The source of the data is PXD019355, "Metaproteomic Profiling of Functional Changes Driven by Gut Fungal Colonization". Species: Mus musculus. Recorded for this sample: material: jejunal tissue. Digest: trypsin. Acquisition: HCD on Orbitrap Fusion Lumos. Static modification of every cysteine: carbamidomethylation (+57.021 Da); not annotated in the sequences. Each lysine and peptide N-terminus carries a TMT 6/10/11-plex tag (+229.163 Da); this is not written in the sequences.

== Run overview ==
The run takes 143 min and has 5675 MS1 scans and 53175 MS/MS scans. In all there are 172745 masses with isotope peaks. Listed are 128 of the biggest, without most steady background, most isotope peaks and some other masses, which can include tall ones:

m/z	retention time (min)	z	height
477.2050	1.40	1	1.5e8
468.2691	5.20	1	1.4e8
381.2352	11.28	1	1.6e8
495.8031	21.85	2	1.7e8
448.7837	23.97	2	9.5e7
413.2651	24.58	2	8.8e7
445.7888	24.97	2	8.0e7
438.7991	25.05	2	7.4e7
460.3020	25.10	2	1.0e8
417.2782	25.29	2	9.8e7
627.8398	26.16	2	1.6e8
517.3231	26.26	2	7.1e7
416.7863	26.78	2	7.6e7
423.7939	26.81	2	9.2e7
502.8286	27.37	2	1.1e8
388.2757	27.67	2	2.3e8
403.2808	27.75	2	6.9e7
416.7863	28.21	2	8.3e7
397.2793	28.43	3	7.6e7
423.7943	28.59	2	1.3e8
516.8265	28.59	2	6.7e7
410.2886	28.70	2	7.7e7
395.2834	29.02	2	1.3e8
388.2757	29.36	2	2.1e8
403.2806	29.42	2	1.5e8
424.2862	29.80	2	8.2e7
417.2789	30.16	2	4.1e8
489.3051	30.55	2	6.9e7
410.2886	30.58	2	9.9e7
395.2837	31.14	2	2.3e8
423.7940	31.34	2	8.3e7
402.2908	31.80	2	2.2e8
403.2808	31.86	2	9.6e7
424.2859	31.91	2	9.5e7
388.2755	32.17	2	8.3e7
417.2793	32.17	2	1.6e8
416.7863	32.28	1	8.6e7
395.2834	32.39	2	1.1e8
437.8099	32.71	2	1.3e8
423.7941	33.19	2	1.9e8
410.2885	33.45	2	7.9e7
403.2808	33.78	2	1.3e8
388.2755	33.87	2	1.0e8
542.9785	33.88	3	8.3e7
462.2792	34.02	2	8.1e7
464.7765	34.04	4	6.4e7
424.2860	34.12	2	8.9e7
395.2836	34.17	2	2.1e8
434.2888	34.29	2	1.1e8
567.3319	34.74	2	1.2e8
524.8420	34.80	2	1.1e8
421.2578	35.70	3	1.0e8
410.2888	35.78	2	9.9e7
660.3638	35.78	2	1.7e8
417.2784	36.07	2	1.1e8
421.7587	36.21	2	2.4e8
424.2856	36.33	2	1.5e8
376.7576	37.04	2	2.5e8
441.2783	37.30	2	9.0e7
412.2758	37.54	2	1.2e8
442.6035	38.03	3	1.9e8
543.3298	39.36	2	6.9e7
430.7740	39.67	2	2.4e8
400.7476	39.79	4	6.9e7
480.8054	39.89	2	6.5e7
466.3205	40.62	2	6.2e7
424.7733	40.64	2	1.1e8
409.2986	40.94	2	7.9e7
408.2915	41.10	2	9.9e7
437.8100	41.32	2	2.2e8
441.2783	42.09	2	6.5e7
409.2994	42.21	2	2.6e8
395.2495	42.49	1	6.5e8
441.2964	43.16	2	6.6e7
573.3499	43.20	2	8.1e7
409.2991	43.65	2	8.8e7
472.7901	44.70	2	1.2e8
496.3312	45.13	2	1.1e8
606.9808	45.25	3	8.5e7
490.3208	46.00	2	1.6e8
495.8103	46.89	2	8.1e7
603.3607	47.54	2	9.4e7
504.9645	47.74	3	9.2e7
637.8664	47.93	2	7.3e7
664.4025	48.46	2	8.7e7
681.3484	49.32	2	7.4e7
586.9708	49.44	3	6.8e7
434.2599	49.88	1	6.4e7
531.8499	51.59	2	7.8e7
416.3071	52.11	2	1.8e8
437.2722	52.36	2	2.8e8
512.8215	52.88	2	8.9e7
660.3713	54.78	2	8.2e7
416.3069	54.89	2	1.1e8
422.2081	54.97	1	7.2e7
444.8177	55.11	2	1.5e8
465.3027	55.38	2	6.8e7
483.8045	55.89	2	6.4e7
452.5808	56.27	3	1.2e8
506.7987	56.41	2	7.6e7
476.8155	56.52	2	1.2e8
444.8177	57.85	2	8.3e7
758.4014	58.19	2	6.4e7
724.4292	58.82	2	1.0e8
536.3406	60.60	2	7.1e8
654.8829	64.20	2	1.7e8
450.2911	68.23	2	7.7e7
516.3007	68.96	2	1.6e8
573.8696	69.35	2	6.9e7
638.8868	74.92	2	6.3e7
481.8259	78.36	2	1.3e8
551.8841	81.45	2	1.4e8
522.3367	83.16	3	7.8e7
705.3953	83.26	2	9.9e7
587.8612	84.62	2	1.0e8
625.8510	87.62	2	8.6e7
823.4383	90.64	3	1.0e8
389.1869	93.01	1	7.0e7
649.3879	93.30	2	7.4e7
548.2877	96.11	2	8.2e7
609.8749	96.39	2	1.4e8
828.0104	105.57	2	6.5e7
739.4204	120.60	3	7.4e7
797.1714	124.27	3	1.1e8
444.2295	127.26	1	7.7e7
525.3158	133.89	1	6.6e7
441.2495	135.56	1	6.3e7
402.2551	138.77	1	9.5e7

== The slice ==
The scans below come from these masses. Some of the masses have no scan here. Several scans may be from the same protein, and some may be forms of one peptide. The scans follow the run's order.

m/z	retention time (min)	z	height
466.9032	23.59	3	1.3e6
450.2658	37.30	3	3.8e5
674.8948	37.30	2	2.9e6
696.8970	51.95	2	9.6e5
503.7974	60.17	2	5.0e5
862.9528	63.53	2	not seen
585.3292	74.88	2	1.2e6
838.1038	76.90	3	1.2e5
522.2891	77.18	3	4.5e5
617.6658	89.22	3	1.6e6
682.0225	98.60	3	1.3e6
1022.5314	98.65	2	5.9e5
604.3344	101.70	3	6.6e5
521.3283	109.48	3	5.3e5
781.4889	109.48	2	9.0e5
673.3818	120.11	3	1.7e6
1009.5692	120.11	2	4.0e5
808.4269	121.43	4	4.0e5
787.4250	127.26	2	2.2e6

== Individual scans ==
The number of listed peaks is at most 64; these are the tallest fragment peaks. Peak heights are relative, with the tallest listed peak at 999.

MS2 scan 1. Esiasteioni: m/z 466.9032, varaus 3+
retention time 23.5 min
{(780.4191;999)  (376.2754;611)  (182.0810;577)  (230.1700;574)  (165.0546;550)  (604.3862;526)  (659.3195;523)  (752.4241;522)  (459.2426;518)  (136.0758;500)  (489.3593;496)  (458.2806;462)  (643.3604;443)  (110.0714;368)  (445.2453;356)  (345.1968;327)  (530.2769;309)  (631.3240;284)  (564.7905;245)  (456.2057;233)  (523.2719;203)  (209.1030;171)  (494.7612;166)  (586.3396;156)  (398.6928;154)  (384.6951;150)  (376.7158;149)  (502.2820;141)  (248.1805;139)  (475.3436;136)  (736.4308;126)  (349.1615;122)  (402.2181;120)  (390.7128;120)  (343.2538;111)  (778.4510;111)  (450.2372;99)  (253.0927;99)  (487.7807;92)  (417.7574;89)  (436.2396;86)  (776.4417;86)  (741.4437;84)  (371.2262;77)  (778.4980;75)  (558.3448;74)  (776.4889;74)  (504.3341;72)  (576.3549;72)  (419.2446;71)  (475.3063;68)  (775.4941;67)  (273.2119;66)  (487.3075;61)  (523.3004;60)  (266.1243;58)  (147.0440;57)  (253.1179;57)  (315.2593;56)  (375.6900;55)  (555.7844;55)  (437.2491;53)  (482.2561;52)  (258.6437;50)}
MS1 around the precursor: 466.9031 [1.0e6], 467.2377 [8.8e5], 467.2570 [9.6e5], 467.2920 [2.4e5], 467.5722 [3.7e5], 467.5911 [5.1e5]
Best hit: IDQGHHAGTAY - 99%
From: Alkaline phosphatase (Alpi, F8VPQ6)
Fragment assignments: y1 +Y 182.0810 | y2 +A 253.1179 | b1 +I 343.2538 | b2 +D 458.2806 | b3 +Q 586.3396 | b4 +G 643.3604 | b5 +H 780.4191 | b5(2+) 390.7128 | b6(2+) +H 459.2426 | b7(2+) +A 494.7612 | b8(2+) +G 523.2719 | b6-18(2+) 450.2372 | b9-18(2+) 564.7905 | a1 315.2593 | a3 558.3448 | a5 752.4241 | internal HAG 266.1243 | immonium H 110.0714 | immonium Y 136.0758 | cleaved tag 230.1700

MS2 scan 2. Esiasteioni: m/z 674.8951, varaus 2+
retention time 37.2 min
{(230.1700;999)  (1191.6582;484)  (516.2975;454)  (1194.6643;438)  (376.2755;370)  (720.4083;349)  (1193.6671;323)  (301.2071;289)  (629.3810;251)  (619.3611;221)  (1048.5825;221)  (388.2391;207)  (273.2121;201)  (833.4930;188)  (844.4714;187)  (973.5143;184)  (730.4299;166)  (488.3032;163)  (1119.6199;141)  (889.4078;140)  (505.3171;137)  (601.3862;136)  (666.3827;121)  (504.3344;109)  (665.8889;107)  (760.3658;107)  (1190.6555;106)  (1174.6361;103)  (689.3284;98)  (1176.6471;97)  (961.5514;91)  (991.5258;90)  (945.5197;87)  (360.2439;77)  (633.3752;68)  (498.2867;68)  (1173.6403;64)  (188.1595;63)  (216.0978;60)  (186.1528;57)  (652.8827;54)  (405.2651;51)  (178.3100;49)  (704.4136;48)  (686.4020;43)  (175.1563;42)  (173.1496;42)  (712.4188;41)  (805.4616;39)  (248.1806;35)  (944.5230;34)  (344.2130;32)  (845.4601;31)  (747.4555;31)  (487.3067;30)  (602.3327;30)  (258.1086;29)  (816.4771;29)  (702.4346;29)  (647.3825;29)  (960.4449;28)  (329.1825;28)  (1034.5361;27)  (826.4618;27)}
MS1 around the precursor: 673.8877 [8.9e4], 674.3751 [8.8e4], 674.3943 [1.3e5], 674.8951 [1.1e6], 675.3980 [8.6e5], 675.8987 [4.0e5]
Best hit: ASQLTNEK - 99%
From: Alkaline phosphatase (Alpi, F8VPQ6)
Fragment assignments: y1 +K 376.2755 | y2 +E 505.3171 | y3 +N 619.3611 | y4 +T 720.4083 | y5 +L 833.4930 | y6 +Q 961.5514 | y7 +S 1048.5825 | b1 +A 301.2071 | b2 +S 388.2391 | b3 +Q 516.2975 | b4 +L 629.3810 | b5 +T 730.4299 | b6 +N 844.4714 | b7 +E 973.5143 | y2-18 487.3067 | y3-17 602.3327 | y6-17 944.5230 | b3-18 498.2867 | b5-18 712.4188 | b6-18 826.4618 | a1 273.2121 | a2 360.2439 | a3 488.3032 | a4 601.3862 | a5 702.4346 | a6 816.4771 | a7 945.5197 | prec-18(2+) 665.8889 | prec-17(2+) 666.3827 | internal SQ 216.0978 | internal SQL 329.1825 | cleaved tag 230.1700
Further peaks fit a co-eluting peptide: ESGEGAEAEGATAEGAK (3+), giving y3 504.3344 | y4 633.3752 | b5 689.3284 | y5 704.4136 | b6 760.3658 | y6 805.4616 | b7 889.4078 | b8 960.4449

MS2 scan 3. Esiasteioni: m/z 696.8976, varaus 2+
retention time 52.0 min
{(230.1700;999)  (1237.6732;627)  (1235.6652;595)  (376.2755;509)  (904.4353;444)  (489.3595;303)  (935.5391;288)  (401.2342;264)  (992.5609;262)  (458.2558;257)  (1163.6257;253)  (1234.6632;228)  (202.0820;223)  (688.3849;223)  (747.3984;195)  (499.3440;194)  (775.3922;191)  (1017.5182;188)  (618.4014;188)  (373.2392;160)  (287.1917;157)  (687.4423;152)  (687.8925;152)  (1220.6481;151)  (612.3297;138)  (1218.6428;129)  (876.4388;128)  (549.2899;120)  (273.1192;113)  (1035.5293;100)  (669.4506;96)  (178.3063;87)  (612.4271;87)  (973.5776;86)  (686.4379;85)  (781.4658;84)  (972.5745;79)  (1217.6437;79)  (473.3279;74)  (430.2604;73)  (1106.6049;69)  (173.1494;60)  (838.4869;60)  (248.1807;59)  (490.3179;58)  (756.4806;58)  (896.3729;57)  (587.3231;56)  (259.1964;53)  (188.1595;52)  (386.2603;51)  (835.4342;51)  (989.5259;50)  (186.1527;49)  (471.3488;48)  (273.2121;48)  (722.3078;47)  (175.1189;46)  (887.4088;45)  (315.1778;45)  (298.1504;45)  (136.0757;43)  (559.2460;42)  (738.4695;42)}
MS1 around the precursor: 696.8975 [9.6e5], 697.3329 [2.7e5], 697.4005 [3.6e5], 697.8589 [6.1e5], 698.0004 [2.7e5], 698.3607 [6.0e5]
Best hit: GNGPGYELK - 99%
From: Alkaline phosphatase (Alpi, F8VPQ6)
Fragment assignments: y1 +K 376.2755 | y2 +L 489.3595 | y3 +E 618.4014 | y4 +Y 781.4658 | y5 +G 838.4869 | y6 +P 935.5391 | y7 +G 992.5609 | y8 +N 1106.6049 | b1 +G 287.1917 | b2 +N 401.2342 | b3 +G 458.2558 | b5 +PG 612.3297 | b6 +Y 775.3922 | b7 +E 904.4353 | b8 +L 1017.5182 | y2-18 471.3488 | b7-17 887.4088 | a1 259.1964 | a2 373.2392 | a3 430.2604 | a6 747.3984 | a7 876.4388 | a8 989.5259 | prec-18(2+) 687.8925 | prec-17(2+) 688.3849 | immonium Y 136.0757 | cleaved tag 230.1700

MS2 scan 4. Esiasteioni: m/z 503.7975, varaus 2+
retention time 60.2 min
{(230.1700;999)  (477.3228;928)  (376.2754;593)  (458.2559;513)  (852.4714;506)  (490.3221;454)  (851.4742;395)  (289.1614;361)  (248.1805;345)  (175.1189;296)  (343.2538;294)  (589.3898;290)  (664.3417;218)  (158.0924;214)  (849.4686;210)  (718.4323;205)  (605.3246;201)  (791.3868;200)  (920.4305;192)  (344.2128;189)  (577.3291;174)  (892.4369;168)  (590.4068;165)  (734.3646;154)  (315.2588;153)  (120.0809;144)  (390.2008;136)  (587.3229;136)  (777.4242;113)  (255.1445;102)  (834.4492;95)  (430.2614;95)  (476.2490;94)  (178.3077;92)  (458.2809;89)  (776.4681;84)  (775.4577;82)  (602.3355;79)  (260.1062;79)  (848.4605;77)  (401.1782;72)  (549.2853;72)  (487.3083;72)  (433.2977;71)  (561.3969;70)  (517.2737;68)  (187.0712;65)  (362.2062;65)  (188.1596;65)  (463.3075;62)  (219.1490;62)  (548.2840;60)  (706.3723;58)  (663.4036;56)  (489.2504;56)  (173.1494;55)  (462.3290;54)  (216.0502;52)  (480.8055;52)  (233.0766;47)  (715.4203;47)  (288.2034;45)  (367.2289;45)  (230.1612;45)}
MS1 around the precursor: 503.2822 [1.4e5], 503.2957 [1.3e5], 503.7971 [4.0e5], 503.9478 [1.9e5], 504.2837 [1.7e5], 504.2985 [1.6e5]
Best hit: LFVEGGR - 98%
From: Alkaline phosphatase (Alpi, F8VPQ6) (or a close relative)
Fragment assignments: y1 +R 175.1189 | y3 +GG 289.1614 | y5 +VE 517.2737 | y6 +F 664.3417 | b1 +L 343.2538 | b2 +F 490.3221 | b3 +V 589.3898 | b4 +E 718.4323 | b5 +G 775.4577 | y1-17 158.0924 | y4-17 401.1782 | a1 315.2588 | a2 462.3290 | a3 561.3969 | immonium F 120.0809 | cleaved tag 230.1700

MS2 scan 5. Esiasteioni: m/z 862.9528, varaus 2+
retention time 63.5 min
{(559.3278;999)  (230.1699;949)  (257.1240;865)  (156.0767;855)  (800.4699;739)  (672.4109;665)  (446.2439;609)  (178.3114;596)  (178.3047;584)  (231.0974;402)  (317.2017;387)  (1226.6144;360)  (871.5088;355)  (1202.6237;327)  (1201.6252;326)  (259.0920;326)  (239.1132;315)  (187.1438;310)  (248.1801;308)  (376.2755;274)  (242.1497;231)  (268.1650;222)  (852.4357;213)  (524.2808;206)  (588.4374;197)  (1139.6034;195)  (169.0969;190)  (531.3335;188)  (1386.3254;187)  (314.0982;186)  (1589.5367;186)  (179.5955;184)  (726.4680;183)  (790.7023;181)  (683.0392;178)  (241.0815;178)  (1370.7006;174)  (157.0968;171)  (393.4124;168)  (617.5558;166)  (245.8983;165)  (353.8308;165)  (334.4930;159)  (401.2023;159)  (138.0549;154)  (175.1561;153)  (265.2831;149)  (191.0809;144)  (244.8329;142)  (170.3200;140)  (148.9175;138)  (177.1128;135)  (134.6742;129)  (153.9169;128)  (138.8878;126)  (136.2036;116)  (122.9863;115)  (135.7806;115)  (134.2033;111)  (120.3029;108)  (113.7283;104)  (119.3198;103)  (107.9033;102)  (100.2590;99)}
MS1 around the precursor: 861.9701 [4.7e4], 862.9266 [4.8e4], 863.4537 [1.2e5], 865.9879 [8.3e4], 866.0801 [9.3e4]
Best hit: SELIQASQDPAVTH - 99%
From: Alkaline phosphatase (Alpi, F8VPQ6)
Fragment assignments: y1 +H 156.0767 | y2 +T 257.1240 | y5 +PAV 524.2808 | b1 +S 317.2017 | b2 +E 446.2439 | b3 +L 559.3278 | b4 +I 672.4109 | b5 +Q 800.4699 | b6 +A 871.5088 | b9 +SQD 1201.6252 | y2-18 239.1132 | a3 531.3335 | internal PAV 268.1650 | cleaved tag 230.1699 | b9 iso1 1202.6237

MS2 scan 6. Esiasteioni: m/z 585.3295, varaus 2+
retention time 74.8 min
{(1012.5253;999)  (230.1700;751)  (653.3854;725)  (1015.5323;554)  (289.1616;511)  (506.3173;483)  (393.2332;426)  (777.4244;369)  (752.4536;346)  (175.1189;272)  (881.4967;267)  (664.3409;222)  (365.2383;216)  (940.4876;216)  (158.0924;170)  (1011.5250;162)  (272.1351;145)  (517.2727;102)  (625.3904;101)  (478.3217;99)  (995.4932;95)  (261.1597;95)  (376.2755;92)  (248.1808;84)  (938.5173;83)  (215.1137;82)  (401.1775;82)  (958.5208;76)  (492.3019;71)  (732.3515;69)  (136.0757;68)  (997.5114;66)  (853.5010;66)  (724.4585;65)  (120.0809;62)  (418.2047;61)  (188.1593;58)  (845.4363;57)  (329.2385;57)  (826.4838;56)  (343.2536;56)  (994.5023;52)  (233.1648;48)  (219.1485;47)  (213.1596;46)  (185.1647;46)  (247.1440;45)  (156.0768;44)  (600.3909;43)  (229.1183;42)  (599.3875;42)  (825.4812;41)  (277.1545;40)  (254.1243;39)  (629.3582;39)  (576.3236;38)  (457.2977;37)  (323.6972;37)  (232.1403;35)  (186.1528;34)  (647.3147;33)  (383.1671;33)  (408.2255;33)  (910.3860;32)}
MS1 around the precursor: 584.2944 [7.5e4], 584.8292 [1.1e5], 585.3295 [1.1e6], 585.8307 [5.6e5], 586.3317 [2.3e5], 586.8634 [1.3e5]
Compared with scan 4, this peptide measures about 163.06 Da heavier. Recurring here: that scan's y1, y3, y5 and y6. Moved by the same mass: that scan's b1 to 506.3173 (b2 here), b2 to 653.3854 (b3 here), b3 to 752.4536 (b4 here), b4 to 881.4967 (b5 here), b5 to 938.5173 (b6 here).
Best hit: YLFVEGGR - 99%
From: Alkaline phosphatase (Alpi, F8VPQ6) (or a close relative)
Fragment assignments: y1 +R 175.1189 | y2 +G 232.1403 | y3 +G 289.1616 | y4 +E 418.2047 | y5 +V 517.2727 | y6 +F 664.3409 | y7 +L 777.4244 | b1 +Y 393.2332 | b2 +L 506.3173 | b3 +F 653.3854 | b4 +V 752.4536 | b5 +E 881.4967 | b6 +G 938.5173 | y1-17 158.0924 | y2-17 215.1137 | y3-17 272.1351 | y4-17 401.1775 | y6-17 647.3147 | a1 365.2383 | a2 478.3217 | a3 625.3904 | a4 724.4585 | a5 853.5010 | prec-18(2+) 576.3236 | internal FV-28 219.1485 | internal VE 229.1183 | internal LF-28 233.1648 | internal FV 247.1440 | internal LF 261.1597 | immonium F 120.0809 | immonium Y 136.0757 | cleaved tag 230.1700

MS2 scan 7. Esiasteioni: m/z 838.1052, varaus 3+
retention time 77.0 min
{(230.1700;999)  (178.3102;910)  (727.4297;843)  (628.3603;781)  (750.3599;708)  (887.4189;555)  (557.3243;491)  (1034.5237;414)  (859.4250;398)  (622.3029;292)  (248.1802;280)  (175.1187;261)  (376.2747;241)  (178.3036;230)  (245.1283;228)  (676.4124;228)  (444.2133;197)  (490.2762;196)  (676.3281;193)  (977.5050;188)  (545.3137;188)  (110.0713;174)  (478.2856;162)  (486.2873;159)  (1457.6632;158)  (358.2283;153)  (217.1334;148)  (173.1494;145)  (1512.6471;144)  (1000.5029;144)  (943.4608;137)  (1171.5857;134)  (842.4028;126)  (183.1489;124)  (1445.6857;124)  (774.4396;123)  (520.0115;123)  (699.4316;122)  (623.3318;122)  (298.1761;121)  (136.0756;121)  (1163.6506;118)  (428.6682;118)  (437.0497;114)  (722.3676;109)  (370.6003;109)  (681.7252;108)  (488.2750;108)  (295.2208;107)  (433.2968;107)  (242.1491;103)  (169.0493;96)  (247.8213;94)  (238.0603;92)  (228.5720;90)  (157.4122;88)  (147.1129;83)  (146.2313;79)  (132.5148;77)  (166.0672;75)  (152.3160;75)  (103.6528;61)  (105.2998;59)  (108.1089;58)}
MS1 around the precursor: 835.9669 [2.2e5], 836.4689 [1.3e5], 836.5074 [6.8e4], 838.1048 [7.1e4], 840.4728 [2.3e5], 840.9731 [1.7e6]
Best hit: QQAAVPLSSETHGGEDVAIFAR - 90%
From: Alkaline phosphatase (Alpi, F8VPQ6)
Fragment assignments: y1 +R 175.1187 | y6 676.4124 | y9 +GED 977.5050 | y10 +G 1034.5237 | y11 +H 1171.5857 | b1 +Q 358.2283 | b2 +Q 486.2873 | b3 +A 557.3243 | b4 +A 628.3603 | b5 +V 727.4297 | a5 699.4316 | internal AAV 242.1491 | internal PLS 298.1761 | immonium H 110.0713 | cleaved tag 230.1700

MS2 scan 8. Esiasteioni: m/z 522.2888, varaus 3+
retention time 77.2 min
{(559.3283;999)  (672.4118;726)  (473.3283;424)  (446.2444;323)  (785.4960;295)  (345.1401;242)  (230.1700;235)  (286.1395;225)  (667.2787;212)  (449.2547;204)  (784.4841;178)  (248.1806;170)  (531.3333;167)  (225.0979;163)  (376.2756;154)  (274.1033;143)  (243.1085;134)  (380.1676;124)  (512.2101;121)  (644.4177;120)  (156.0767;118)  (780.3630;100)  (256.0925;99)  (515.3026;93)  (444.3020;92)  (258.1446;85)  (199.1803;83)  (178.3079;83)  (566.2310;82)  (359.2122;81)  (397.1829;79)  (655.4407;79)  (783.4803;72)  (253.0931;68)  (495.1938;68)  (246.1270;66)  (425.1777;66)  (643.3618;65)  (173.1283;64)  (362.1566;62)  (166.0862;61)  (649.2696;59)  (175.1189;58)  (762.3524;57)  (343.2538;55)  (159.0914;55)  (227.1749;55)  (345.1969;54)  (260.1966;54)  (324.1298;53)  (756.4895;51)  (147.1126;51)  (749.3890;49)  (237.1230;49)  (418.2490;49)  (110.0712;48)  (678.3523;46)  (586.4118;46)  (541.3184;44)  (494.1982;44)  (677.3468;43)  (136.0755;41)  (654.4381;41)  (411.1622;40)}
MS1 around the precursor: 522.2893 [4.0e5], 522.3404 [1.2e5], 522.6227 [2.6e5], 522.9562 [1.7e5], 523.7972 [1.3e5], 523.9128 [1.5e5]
Best hit: DTLILITADHSH - 99%
From: Alkaline phosphatase (Alpi, F8VPQ6)
Fragment assignments: y1 +H 156.0767 | y2 +S 243.1085 | y3 +H 380.1676 | y4 +D 495.1938 | y5 +A 566.2310 | y6 +T 667.2787 | y7 +I 780.3630 | b1 +D 345.1969 | b2 +T 446.2444 | b3 +L 559.3283 | b4 +I 672.4118 | b5 +L 785.4960 | y2-18 225.0979 | y3-18 362.1566 | y6-18 649.2696 | y7-18 762.3524 | b3-18 541.3184 | a2 418.2490 | a3 531.3333 | a4 644.4177 | internal LI-28 199.1803 | internal LI 227.1749 | internal DH 253.0931 | internal ADH 324.1298 | internal ADHS 411.1622 | internal TADH 425.1777 | immonium H 110.0712 | cleaved tag 230.1700

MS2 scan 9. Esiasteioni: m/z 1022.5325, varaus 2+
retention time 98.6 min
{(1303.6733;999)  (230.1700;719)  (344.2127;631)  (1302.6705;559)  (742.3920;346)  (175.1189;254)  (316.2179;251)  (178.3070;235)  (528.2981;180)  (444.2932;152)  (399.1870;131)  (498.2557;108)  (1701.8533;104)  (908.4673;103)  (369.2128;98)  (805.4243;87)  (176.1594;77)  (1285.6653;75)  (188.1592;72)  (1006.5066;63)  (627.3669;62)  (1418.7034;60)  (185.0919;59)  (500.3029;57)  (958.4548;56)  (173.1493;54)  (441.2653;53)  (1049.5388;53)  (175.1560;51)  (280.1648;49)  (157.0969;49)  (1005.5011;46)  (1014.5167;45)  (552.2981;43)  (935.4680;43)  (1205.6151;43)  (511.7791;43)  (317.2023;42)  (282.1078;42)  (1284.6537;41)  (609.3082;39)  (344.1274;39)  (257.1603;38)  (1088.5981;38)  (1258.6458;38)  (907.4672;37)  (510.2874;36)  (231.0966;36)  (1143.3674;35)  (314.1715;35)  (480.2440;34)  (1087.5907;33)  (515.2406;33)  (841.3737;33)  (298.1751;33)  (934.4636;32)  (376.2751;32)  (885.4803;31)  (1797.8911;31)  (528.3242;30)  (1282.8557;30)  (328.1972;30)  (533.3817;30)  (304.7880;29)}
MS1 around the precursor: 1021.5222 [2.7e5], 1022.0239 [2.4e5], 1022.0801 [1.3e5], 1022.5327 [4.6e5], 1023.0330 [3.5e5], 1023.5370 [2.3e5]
Best hit: NPSVDPSLAEMTEVAVR - 99%
From: Alkaline phosphatase (Alpi, F8VPQ6)
Fragment assignments: y1 +R 175.1189 | y4 +VAV 444.2932 | y7 +MTE 805.4243 | y8 +E 934.4636 | y9 +A 1005.5011 | y11 +SL 1205.6151 | y12 +P 1302.6705 | b1 +N 344.2127 | b2 +P 441.2653 | b3 +S 528.2981 | b4 +V 627.3669 | b5 +D 742.3920 | y2-17 257.1603 | y3-17 328.1972 | y12-18 1284.6537 | b3-18 510.2874 | b7-18 908.4673 | a1 316.2179 | a3 500.3029 | internal PS-28 157.0969 | internal PS 185.0919 | internal TE 231.0966 | internal PSL-18 280.1648 | internal PSL 298.1751 | internal LAE 314.1715 | internal PSLA 369.2128 | internal PSVD 399.1870 | internal PSLAE 498.2557 | cleaved tag 230.1700

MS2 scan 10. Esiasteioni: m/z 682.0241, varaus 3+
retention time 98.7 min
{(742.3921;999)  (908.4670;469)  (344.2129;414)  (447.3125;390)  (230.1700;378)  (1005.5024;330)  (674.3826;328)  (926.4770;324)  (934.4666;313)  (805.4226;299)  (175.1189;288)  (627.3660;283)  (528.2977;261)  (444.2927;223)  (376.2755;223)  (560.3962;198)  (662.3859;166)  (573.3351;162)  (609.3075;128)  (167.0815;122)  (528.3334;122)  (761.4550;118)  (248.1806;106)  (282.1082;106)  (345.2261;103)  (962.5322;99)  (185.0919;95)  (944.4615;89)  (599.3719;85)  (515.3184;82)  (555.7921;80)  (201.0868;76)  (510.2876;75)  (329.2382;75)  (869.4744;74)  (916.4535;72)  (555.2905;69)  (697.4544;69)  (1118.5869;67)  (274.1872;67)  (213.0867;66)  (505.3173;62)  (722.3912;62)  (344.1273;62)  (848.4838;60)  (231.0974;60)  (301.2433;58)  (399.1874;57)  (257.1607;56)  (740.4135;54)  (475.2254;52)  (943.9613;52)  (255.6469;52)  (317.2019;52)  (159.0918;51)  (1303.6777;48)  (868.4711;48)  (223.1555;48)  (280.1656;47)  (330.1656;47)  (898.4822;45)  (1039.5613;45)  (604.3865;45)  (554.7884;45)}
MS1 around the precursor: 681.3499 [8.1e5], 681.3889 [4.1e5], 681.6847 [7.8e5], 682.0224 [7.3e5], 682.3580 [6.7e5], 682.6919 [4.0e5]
Same neutral mass as scan 9, at another charge and at about the same time. The peaks in common include scan 9's b3, b4, b5, y1, y4, y7, y8 and y9.
Best hit: NPSVDPSLAEMTEVAVR - 99%
From: Alkaline phosphatase (Alpi, F8VPQ6)
Fragment assignments: y1 +R 175.1189 | y2 +V 274.1872 | y3 +A 345.2261 | y4 +V 444.2927 | y5 +E 573.3351 | y6 +T 674.3826 | y7 +M 805.4226 | y8 +E 934.4666 | y9 +A 1005.5024 | y10 +L 1118.5869 | b1 +N 344.2129 | b3 +PS 528.2977 | b4 +V 627.3660 | b5 +D 742.3921 | b7 +PS 926.4770 | b8 +L 1039.5613 | y2-17 257.1607 | y8-18 916.4535 | b3-18 510.2876 | b7-18 908.4670 | a4 599.3719 | a7 898.4822 | internal PS-18 167.0815 | internal PS 185.0919 | internal AE 201.0868 | internal DP 213.0867 | internal TE 231.0974 | internal TEV 330.1656 | internal PSVD 399.1874 | cleaved tag 230.1700

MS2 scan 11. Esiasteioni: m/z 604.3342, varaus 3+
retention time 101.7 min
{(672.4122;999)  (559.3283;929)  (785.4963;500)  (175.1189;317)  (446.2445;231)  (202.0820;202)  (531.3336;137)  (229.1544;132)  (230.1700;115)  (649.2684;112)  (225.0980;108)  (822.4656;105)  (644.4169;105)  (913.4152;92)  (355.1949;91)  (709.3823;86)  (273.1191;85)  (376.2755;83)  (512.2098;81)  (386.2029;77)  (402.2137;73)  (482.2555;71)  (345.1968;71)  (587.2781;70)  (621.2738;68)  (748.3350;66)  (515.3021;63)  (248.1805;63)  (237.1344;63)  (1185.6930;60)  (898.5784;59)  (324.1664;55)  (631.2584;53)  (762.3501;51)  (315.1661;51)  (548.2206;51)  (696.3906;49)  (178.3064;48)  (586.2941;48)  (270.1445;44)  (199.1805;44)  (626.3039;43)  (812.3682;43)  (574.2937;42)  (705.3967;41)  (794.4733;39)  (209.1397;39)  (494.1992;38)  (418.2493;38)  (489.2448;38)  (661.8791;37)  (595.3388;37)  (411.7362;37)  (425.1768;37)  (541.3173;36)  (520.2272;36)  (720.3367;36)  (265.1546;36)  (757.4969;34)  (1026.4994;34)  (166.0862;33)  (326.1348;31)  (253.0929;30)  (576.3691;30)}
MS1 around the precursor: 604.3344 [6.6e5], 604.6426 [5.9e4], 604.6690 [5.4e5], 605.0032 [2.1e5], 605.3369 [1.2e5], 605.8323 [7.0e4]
Relative to scan 8, the neutral mass is about 246.14 Da heavier. Recurring here: that scan's b1, b2, b3, b4 and b5. Shifted by that mass: scan 8's y1 to 402.2137 (y3 here), y2 to 489.2448 (y4 here), y3 to 626.3039 (y5 here), y5 to 812.3682 (y7 here), y6 to 913.4152 (y8 here).
Best hit: DTLILITADHSHVF - 99%
From: Alkaline phosphatase (Alpi, F8VPQ6)
Fragment assignments: y1 +F 166.0862 | y2 +V 265.1546 | y3 +H 402.2137 | y4 +S 489.2448 | y5 +H 626.3039 | y7 +AD 812.3682 | y8 +T 913.4152 | y9 +I 1026.4994 | b1 +D 345.1968 | b2 +T 446.2445 | b3 +L 559.3283 | b4 +I 672.4122 | b5 +L 785.4963 | b6 +I 898.5784 | b9 +TAD 1185.6930 | b10(2+) +H 661.8791 | b11(2+) +S 705.3967 | b3-18 541.3173 | b11-18(2+) 696.3906 | a2 418.2493 | a3 531.3336 | a4 644.4169 | a5 757.4969 | internal HV-28 209.1397 | internal HS 225.0980 | internal HV 237.1344 | internal DH 253.0929 | internal SHV 324.1664 | internal TADH 425.1768 | cleaved tag 230.1700

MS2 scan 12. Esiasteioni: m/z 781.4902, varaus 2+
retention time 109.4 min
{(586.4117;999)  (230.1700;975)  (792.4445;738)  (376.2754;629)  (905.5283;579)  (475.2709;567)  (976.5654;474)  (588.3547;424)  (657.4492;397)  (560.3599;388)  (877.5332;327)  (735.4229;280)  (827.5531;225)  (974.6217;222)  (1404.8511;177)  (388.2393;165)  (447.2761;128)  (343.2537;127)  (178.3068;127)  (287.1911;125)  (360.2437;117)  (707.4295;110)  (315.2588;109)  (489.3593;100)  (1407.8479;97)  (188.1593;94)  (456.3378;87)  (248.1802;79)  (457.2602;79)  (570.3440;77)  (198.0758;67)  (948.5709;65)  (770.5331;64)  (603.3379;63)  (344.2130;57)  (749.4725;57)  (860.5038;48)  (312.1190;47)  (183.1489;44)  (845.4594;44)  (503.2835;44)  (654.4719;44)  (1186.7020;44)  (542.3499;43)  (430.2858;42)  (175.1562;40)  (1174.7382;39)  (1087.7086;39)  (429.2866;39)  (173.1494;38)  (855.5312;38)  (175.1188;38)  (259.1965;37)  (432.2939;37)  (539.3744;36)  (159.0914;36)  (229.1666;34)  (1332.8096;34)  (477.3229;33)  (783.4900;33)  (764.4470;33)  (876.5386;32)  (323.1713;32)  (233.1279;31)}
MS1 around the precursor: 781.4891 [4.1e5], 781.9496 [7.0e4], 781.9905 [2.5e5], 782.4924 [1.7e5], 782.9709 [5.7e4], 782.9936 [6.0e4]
Best hit: GTSIFGLAPLK - 99%
From: Alkaline phosphatase (Alpi, F8VPQ6)
Fragment assignments: y1 +K 376.2754 | y2 +L 489.3593 | y3 +P 586.4117 | y4 +A 657.4492 | y5 +L 770.5331 | y6 +G 827.5531 | y7 +F 974.6217 | y8 +I 1087.7086 | y9 +S 1174.7382 | b1 +G 287.1911 | b2 +T 388.2393 | b3 +S 475.2709 | b4 +I 588.3547 | b5 +F 735.4229 | b6 +G 792.4445 | b7 +L 905.5283 | b8 +A 976.5654 | b10 +PL 1186.7020 | b3-18 457.2602 | b4-18 570.3440 | a1 259.1965 | a2 360.2437 | a3 447.2761 | a4 560.3599 | a5 707.4295 | a6 764.4470 | a7 877.5332 | a8 948.5709 | cleaved tag 230.1700

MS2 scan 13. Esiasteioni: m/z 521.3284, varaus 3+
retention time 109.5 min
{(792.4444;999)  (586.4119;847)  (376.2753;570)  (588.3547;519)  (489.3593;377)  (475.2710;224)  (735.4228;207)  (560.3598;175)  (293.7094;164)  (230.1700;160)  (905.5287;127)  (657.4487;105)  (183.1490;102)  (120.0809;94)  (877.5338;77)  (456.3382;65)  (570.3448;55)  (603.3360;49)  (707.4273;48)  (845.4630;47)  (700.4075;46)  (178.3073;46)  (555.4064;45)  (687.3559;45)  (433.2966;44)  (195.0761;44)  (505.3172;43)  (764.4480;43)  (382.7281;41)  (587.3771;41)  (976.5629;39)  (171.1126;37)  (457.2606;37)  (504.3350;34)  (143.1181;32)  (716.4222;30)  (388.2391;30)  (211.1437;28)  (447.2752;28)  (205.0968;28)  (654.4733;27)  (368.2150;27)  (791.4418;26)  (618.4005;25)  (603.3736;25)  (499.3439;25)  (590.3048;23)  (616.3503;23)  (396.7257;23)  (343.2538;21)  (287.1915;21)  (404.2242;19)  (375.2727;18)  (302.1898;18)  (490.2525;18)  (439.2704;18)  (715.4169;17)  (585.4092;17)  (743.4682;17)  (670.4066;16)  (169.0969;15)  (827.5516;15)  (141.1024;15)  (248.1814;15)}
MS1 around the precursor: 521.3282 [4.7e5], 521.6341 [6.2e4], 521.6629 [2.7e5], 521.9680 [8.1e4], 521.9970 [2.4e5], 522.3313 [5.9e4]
Same neutral mass as scan 12, at another charge and at about the same time. The peaks in common include that scan's b6, b7, b8, y1, y2, y3, y4 and y6.
Best hit: GTSIFGLAPLK - 99%
From: Alkaline phosphatase (Alpi, F8VPQ6)
Fragment assignments: y1 +K 376.2753 | y2 +L 489.3593 | y3 +P 586.4119 | y3(2+) 293.7094 | y4 +A 657.4487 | y6 +GL 827.5516 | b1 +G 287.1915 | b2 +T 388.2391 | b3 +S 475.2710 | b4 +I 588.3547 | b5 +F 735.4228 | b6 +G 792.4444 | b7 +L 905.5287 | b8 +A 976.5629 | b3-18 457.2606 | b4-18 570.3448 | a3 447.2752 | a4 560.3598 | a5 707.4273 | a6 764.4480 | a7 877.5338 | internal AP-28 141.1024 | internal GL-28 143.1181 | internal AP 169.0969 | internal GL 171.1126 | internal PL-28 183.1490 | internal FG 205.0968 | internal PL 211.1437 | immonium F 120.0809 | cleaved tag 230.1700

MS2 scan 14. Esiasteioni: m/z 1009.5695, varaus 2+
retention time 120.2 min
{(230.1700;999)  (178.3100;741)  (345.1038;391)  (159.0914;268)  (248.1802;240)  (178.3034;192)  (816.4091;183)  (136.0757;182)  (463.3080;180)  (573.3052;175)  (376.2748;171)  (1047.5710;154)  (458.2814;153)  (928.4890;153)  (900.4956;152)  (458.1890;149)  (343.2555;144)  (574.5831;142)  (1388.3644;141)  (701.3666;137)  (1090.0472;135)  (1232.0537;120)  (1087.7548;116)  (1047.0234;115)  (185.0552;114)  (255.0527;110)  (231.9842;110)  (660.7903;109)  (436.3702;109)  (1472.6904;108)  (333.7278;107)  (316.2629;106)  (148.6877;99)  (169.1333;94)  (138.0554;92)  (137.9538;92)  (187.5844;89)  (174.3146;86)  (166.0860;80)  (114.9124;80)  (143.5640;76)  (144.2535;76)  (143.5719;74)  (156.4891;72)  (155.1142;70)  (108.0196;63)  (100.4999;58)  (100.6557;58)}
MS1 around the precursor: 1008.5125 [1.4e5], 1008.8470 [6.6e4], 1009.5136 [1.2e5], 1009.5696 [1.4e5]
Best hit: LDDQNLVQTWLSK - 99%
From: Alkaline phosphatase (Alpi, F8VPQ6)
Fragment assignments: y1 +K 376.2748 | y2 +S 463.3080 | b1 +L 343.2555 | b2 +D 458.2814 | b3 +D 573.3052 | b4 +Q 701.3666 | b6 +NL 928.4890 | a6 900.4956 | immonium W 159.0914 | cleaved tag 230.1700

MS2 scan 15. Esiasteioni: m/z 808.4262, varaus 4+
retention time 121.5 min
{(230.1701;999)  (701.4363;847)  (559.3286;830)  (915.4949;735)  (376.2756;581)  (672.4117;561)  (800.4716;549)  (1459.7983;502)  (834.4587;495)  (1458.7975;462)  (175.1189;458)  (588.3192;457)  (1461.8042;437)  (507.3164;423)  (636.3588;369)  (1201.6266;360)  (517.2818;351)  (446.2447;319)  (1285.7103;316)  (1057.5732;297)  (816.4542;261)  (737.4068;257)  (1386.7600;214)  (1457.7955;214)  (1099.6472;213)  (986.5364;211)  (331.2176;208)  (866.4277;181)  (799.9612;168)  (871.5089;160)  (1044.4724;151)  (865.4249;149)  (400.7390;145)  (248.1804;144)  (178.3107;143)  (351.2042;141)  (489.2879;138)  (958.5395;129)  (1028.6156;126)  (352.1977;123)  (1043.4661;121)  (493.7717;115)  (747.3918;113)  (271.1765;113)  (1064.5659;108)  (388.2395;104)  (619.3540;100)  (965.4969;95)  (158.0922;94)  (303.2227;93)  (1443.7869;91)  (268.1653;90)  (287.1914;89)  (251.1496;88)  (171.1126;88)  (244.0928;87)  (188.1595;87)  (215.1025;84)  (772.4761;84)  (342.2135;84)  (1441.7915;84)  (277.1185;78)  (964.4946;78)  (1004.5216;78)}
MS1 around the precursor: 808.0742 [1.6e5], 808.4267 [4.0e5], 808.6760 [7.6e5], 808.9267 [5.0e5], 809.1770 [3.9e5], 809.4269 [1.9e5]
Relative to scan 5, the neutral mass is about 1505.78 Da heavier. Recurring here: scan 5's b2, b3, b4, b5, b6 and b9.
Best hit: SELIQASQDPAVTHLMGLFEPTEMK - 99%
From: Alkaline phosphatase (Alpi, F8VPQ6)
Fragment assignments: y1 +K 376.2756 | y2 +M 507.3164 | y3 +E 636.3588 | y4 +T 737.4068 | y5 +P 834.4587 | b2 +SE 446.2447 | b3 +L 559.3286 | b4 +I 672.4117 | b5 +Q 800.4716 | b6 +A 871.5089 | b7 +S 958.5395 | b9 +QD 1201.6266 | b17(2+) 1004.5216 | y5-18 816.4542 | a5 772.4761 | internal PAV 268.1653 | internal THL 352.1977 | internal PAVTHL 619.3540 | cleaved tag 230.1701
Further peaks fit a co-eluting peptide: TGEAIVDAALSALR (2+), giving y1 175.1189 | b2 388.2395 | b3 517.2818 | b4 588.3192 | b7 915.4949 | b8 986.5364 | y10 1028.6156 | b9 1057.5732 | y11 1099.6472 | y13 1285.7103

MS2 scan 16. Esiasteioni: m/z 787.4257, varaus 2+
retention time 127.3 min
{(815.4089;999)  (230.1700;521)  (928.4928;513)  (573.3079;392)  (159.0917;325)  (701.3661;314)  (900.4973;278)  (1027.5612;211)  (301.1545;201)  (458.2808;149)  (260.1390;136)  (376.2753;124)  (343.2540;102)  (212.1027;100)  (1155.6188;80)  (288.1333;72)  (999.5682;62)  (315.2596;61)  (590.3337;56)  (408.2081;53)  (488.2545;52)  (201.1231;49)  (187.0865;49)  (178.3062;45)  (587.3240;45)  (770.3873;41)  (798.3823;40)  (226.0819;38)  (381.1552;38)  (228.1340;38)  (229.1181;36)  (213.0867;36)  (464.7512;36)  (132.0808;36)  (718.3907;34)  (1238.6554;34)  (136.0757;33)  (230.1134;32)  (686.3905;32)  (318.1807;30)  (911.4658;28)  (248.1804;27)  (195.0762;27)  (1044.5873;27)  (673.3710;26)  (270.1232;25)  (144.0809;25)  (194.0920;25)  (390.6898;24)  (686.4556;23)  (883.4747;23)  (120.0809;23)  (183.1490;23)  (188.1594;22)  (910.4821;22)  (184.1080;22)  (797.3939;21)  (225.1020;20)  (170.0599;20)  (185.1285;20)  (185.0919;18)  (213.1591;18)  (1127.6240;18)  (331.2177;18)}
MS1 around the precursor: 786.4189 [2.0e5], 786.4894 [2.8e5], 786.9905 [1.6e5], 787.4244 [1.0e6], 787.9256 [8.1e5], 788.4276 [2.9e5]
Relative to scan 14, the neutral mass is about 444.29 Da lighter. Recurring here: that scan's b1, b2, b3, b4 and b6.
Best hit: LDDQNLVQTWL - 99%
From: Alkaline phosphatase (Alpi, F8VPQ6)
Fragment assignments: y2 +WL 318.1807 | b1 +L 343.2540 | b2 +D 458.2808 | b3 +D 573.3079 | b4 +Q 701.3661 | b5 +N 815.4089 | b6 +L 928.4928 | b7 +V 1027.5612 | b8 +Q 1155.6188 | b5-18 797.3939 | b5-17 798.3823 | b6-18 910.4821 | b6-17 911.4658 | b9-18 1238.6554 | a1 315.2596 | a4 673.3710 | a6 900.4973 | a7 999.5682 | a8 1127.6240 | internal QT-18 212.1027 | internal LV 213.1591 | internal NL 228.1340 | internal QT 230.1134 | internal TW-28 260.1390 | internal TW-18 270.1232 | internal TW 288.1333 | immonium W 159.0917 | cleaved tag 230.1700

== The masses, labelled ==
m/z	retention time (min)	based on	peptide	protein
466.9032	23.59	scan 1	IDQGHHAGTAY	Alpi
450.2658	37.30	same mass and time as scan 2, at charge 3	ASQLTNEK	Alpi
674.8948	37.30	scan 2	ASQLTNEK	Alpi
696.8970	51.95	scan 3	GNGPGYELK	Alpi
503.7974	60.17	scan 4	LFVEGGR	Alpi (or a close relative)
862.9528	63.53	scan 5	SELIQASQDPAVTH	Alpi
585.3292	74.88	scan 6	YLFVEGGR	Alpi (or a close relative)
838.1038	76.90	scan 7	QQAAVPLSSETHGGEDVAIFAR	Alpi
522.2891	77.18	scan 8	DTLILITADHSH	Alpi
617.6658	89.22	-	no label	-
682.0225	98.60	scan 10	NPSVDPSLAEMTEVAVR	Alpi
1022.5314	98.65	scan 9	NPSVDPSLAEMTEVAVR	Alpi
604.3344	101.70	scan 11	DTLILITADHSHVF	Alpi
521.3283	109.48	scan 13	GTSIFGLAPLK	Alpi
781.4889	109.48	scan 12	GTSIFGLAPLK	Alpi
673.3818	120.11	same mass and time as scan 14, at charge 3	LDDQNLVQTWLSK	Alpi
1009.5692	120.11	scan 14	LDDQNLVQTWLSK	Alpi
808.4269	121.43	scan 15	SELIQASQDPAVTHLMGLFEPTEMK	Alpi
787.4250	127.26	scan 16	LDDQNLVQTWL	Alpi

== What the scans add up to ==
- Scans 1, 2, 3, 4, 5, 6, 7, 8, 9, 10, 11, 12, 13, 14, 15 and 16: 14 peptides of Alkaline phosphatase (Alpi, F8VPQ6). These scans cover residues 248-260, 271-295, 301-317, 327-345, 361-382, 391-401, 414-422 and 441-462 of its 554 residues. 2 of the peptides could also come from a close relative.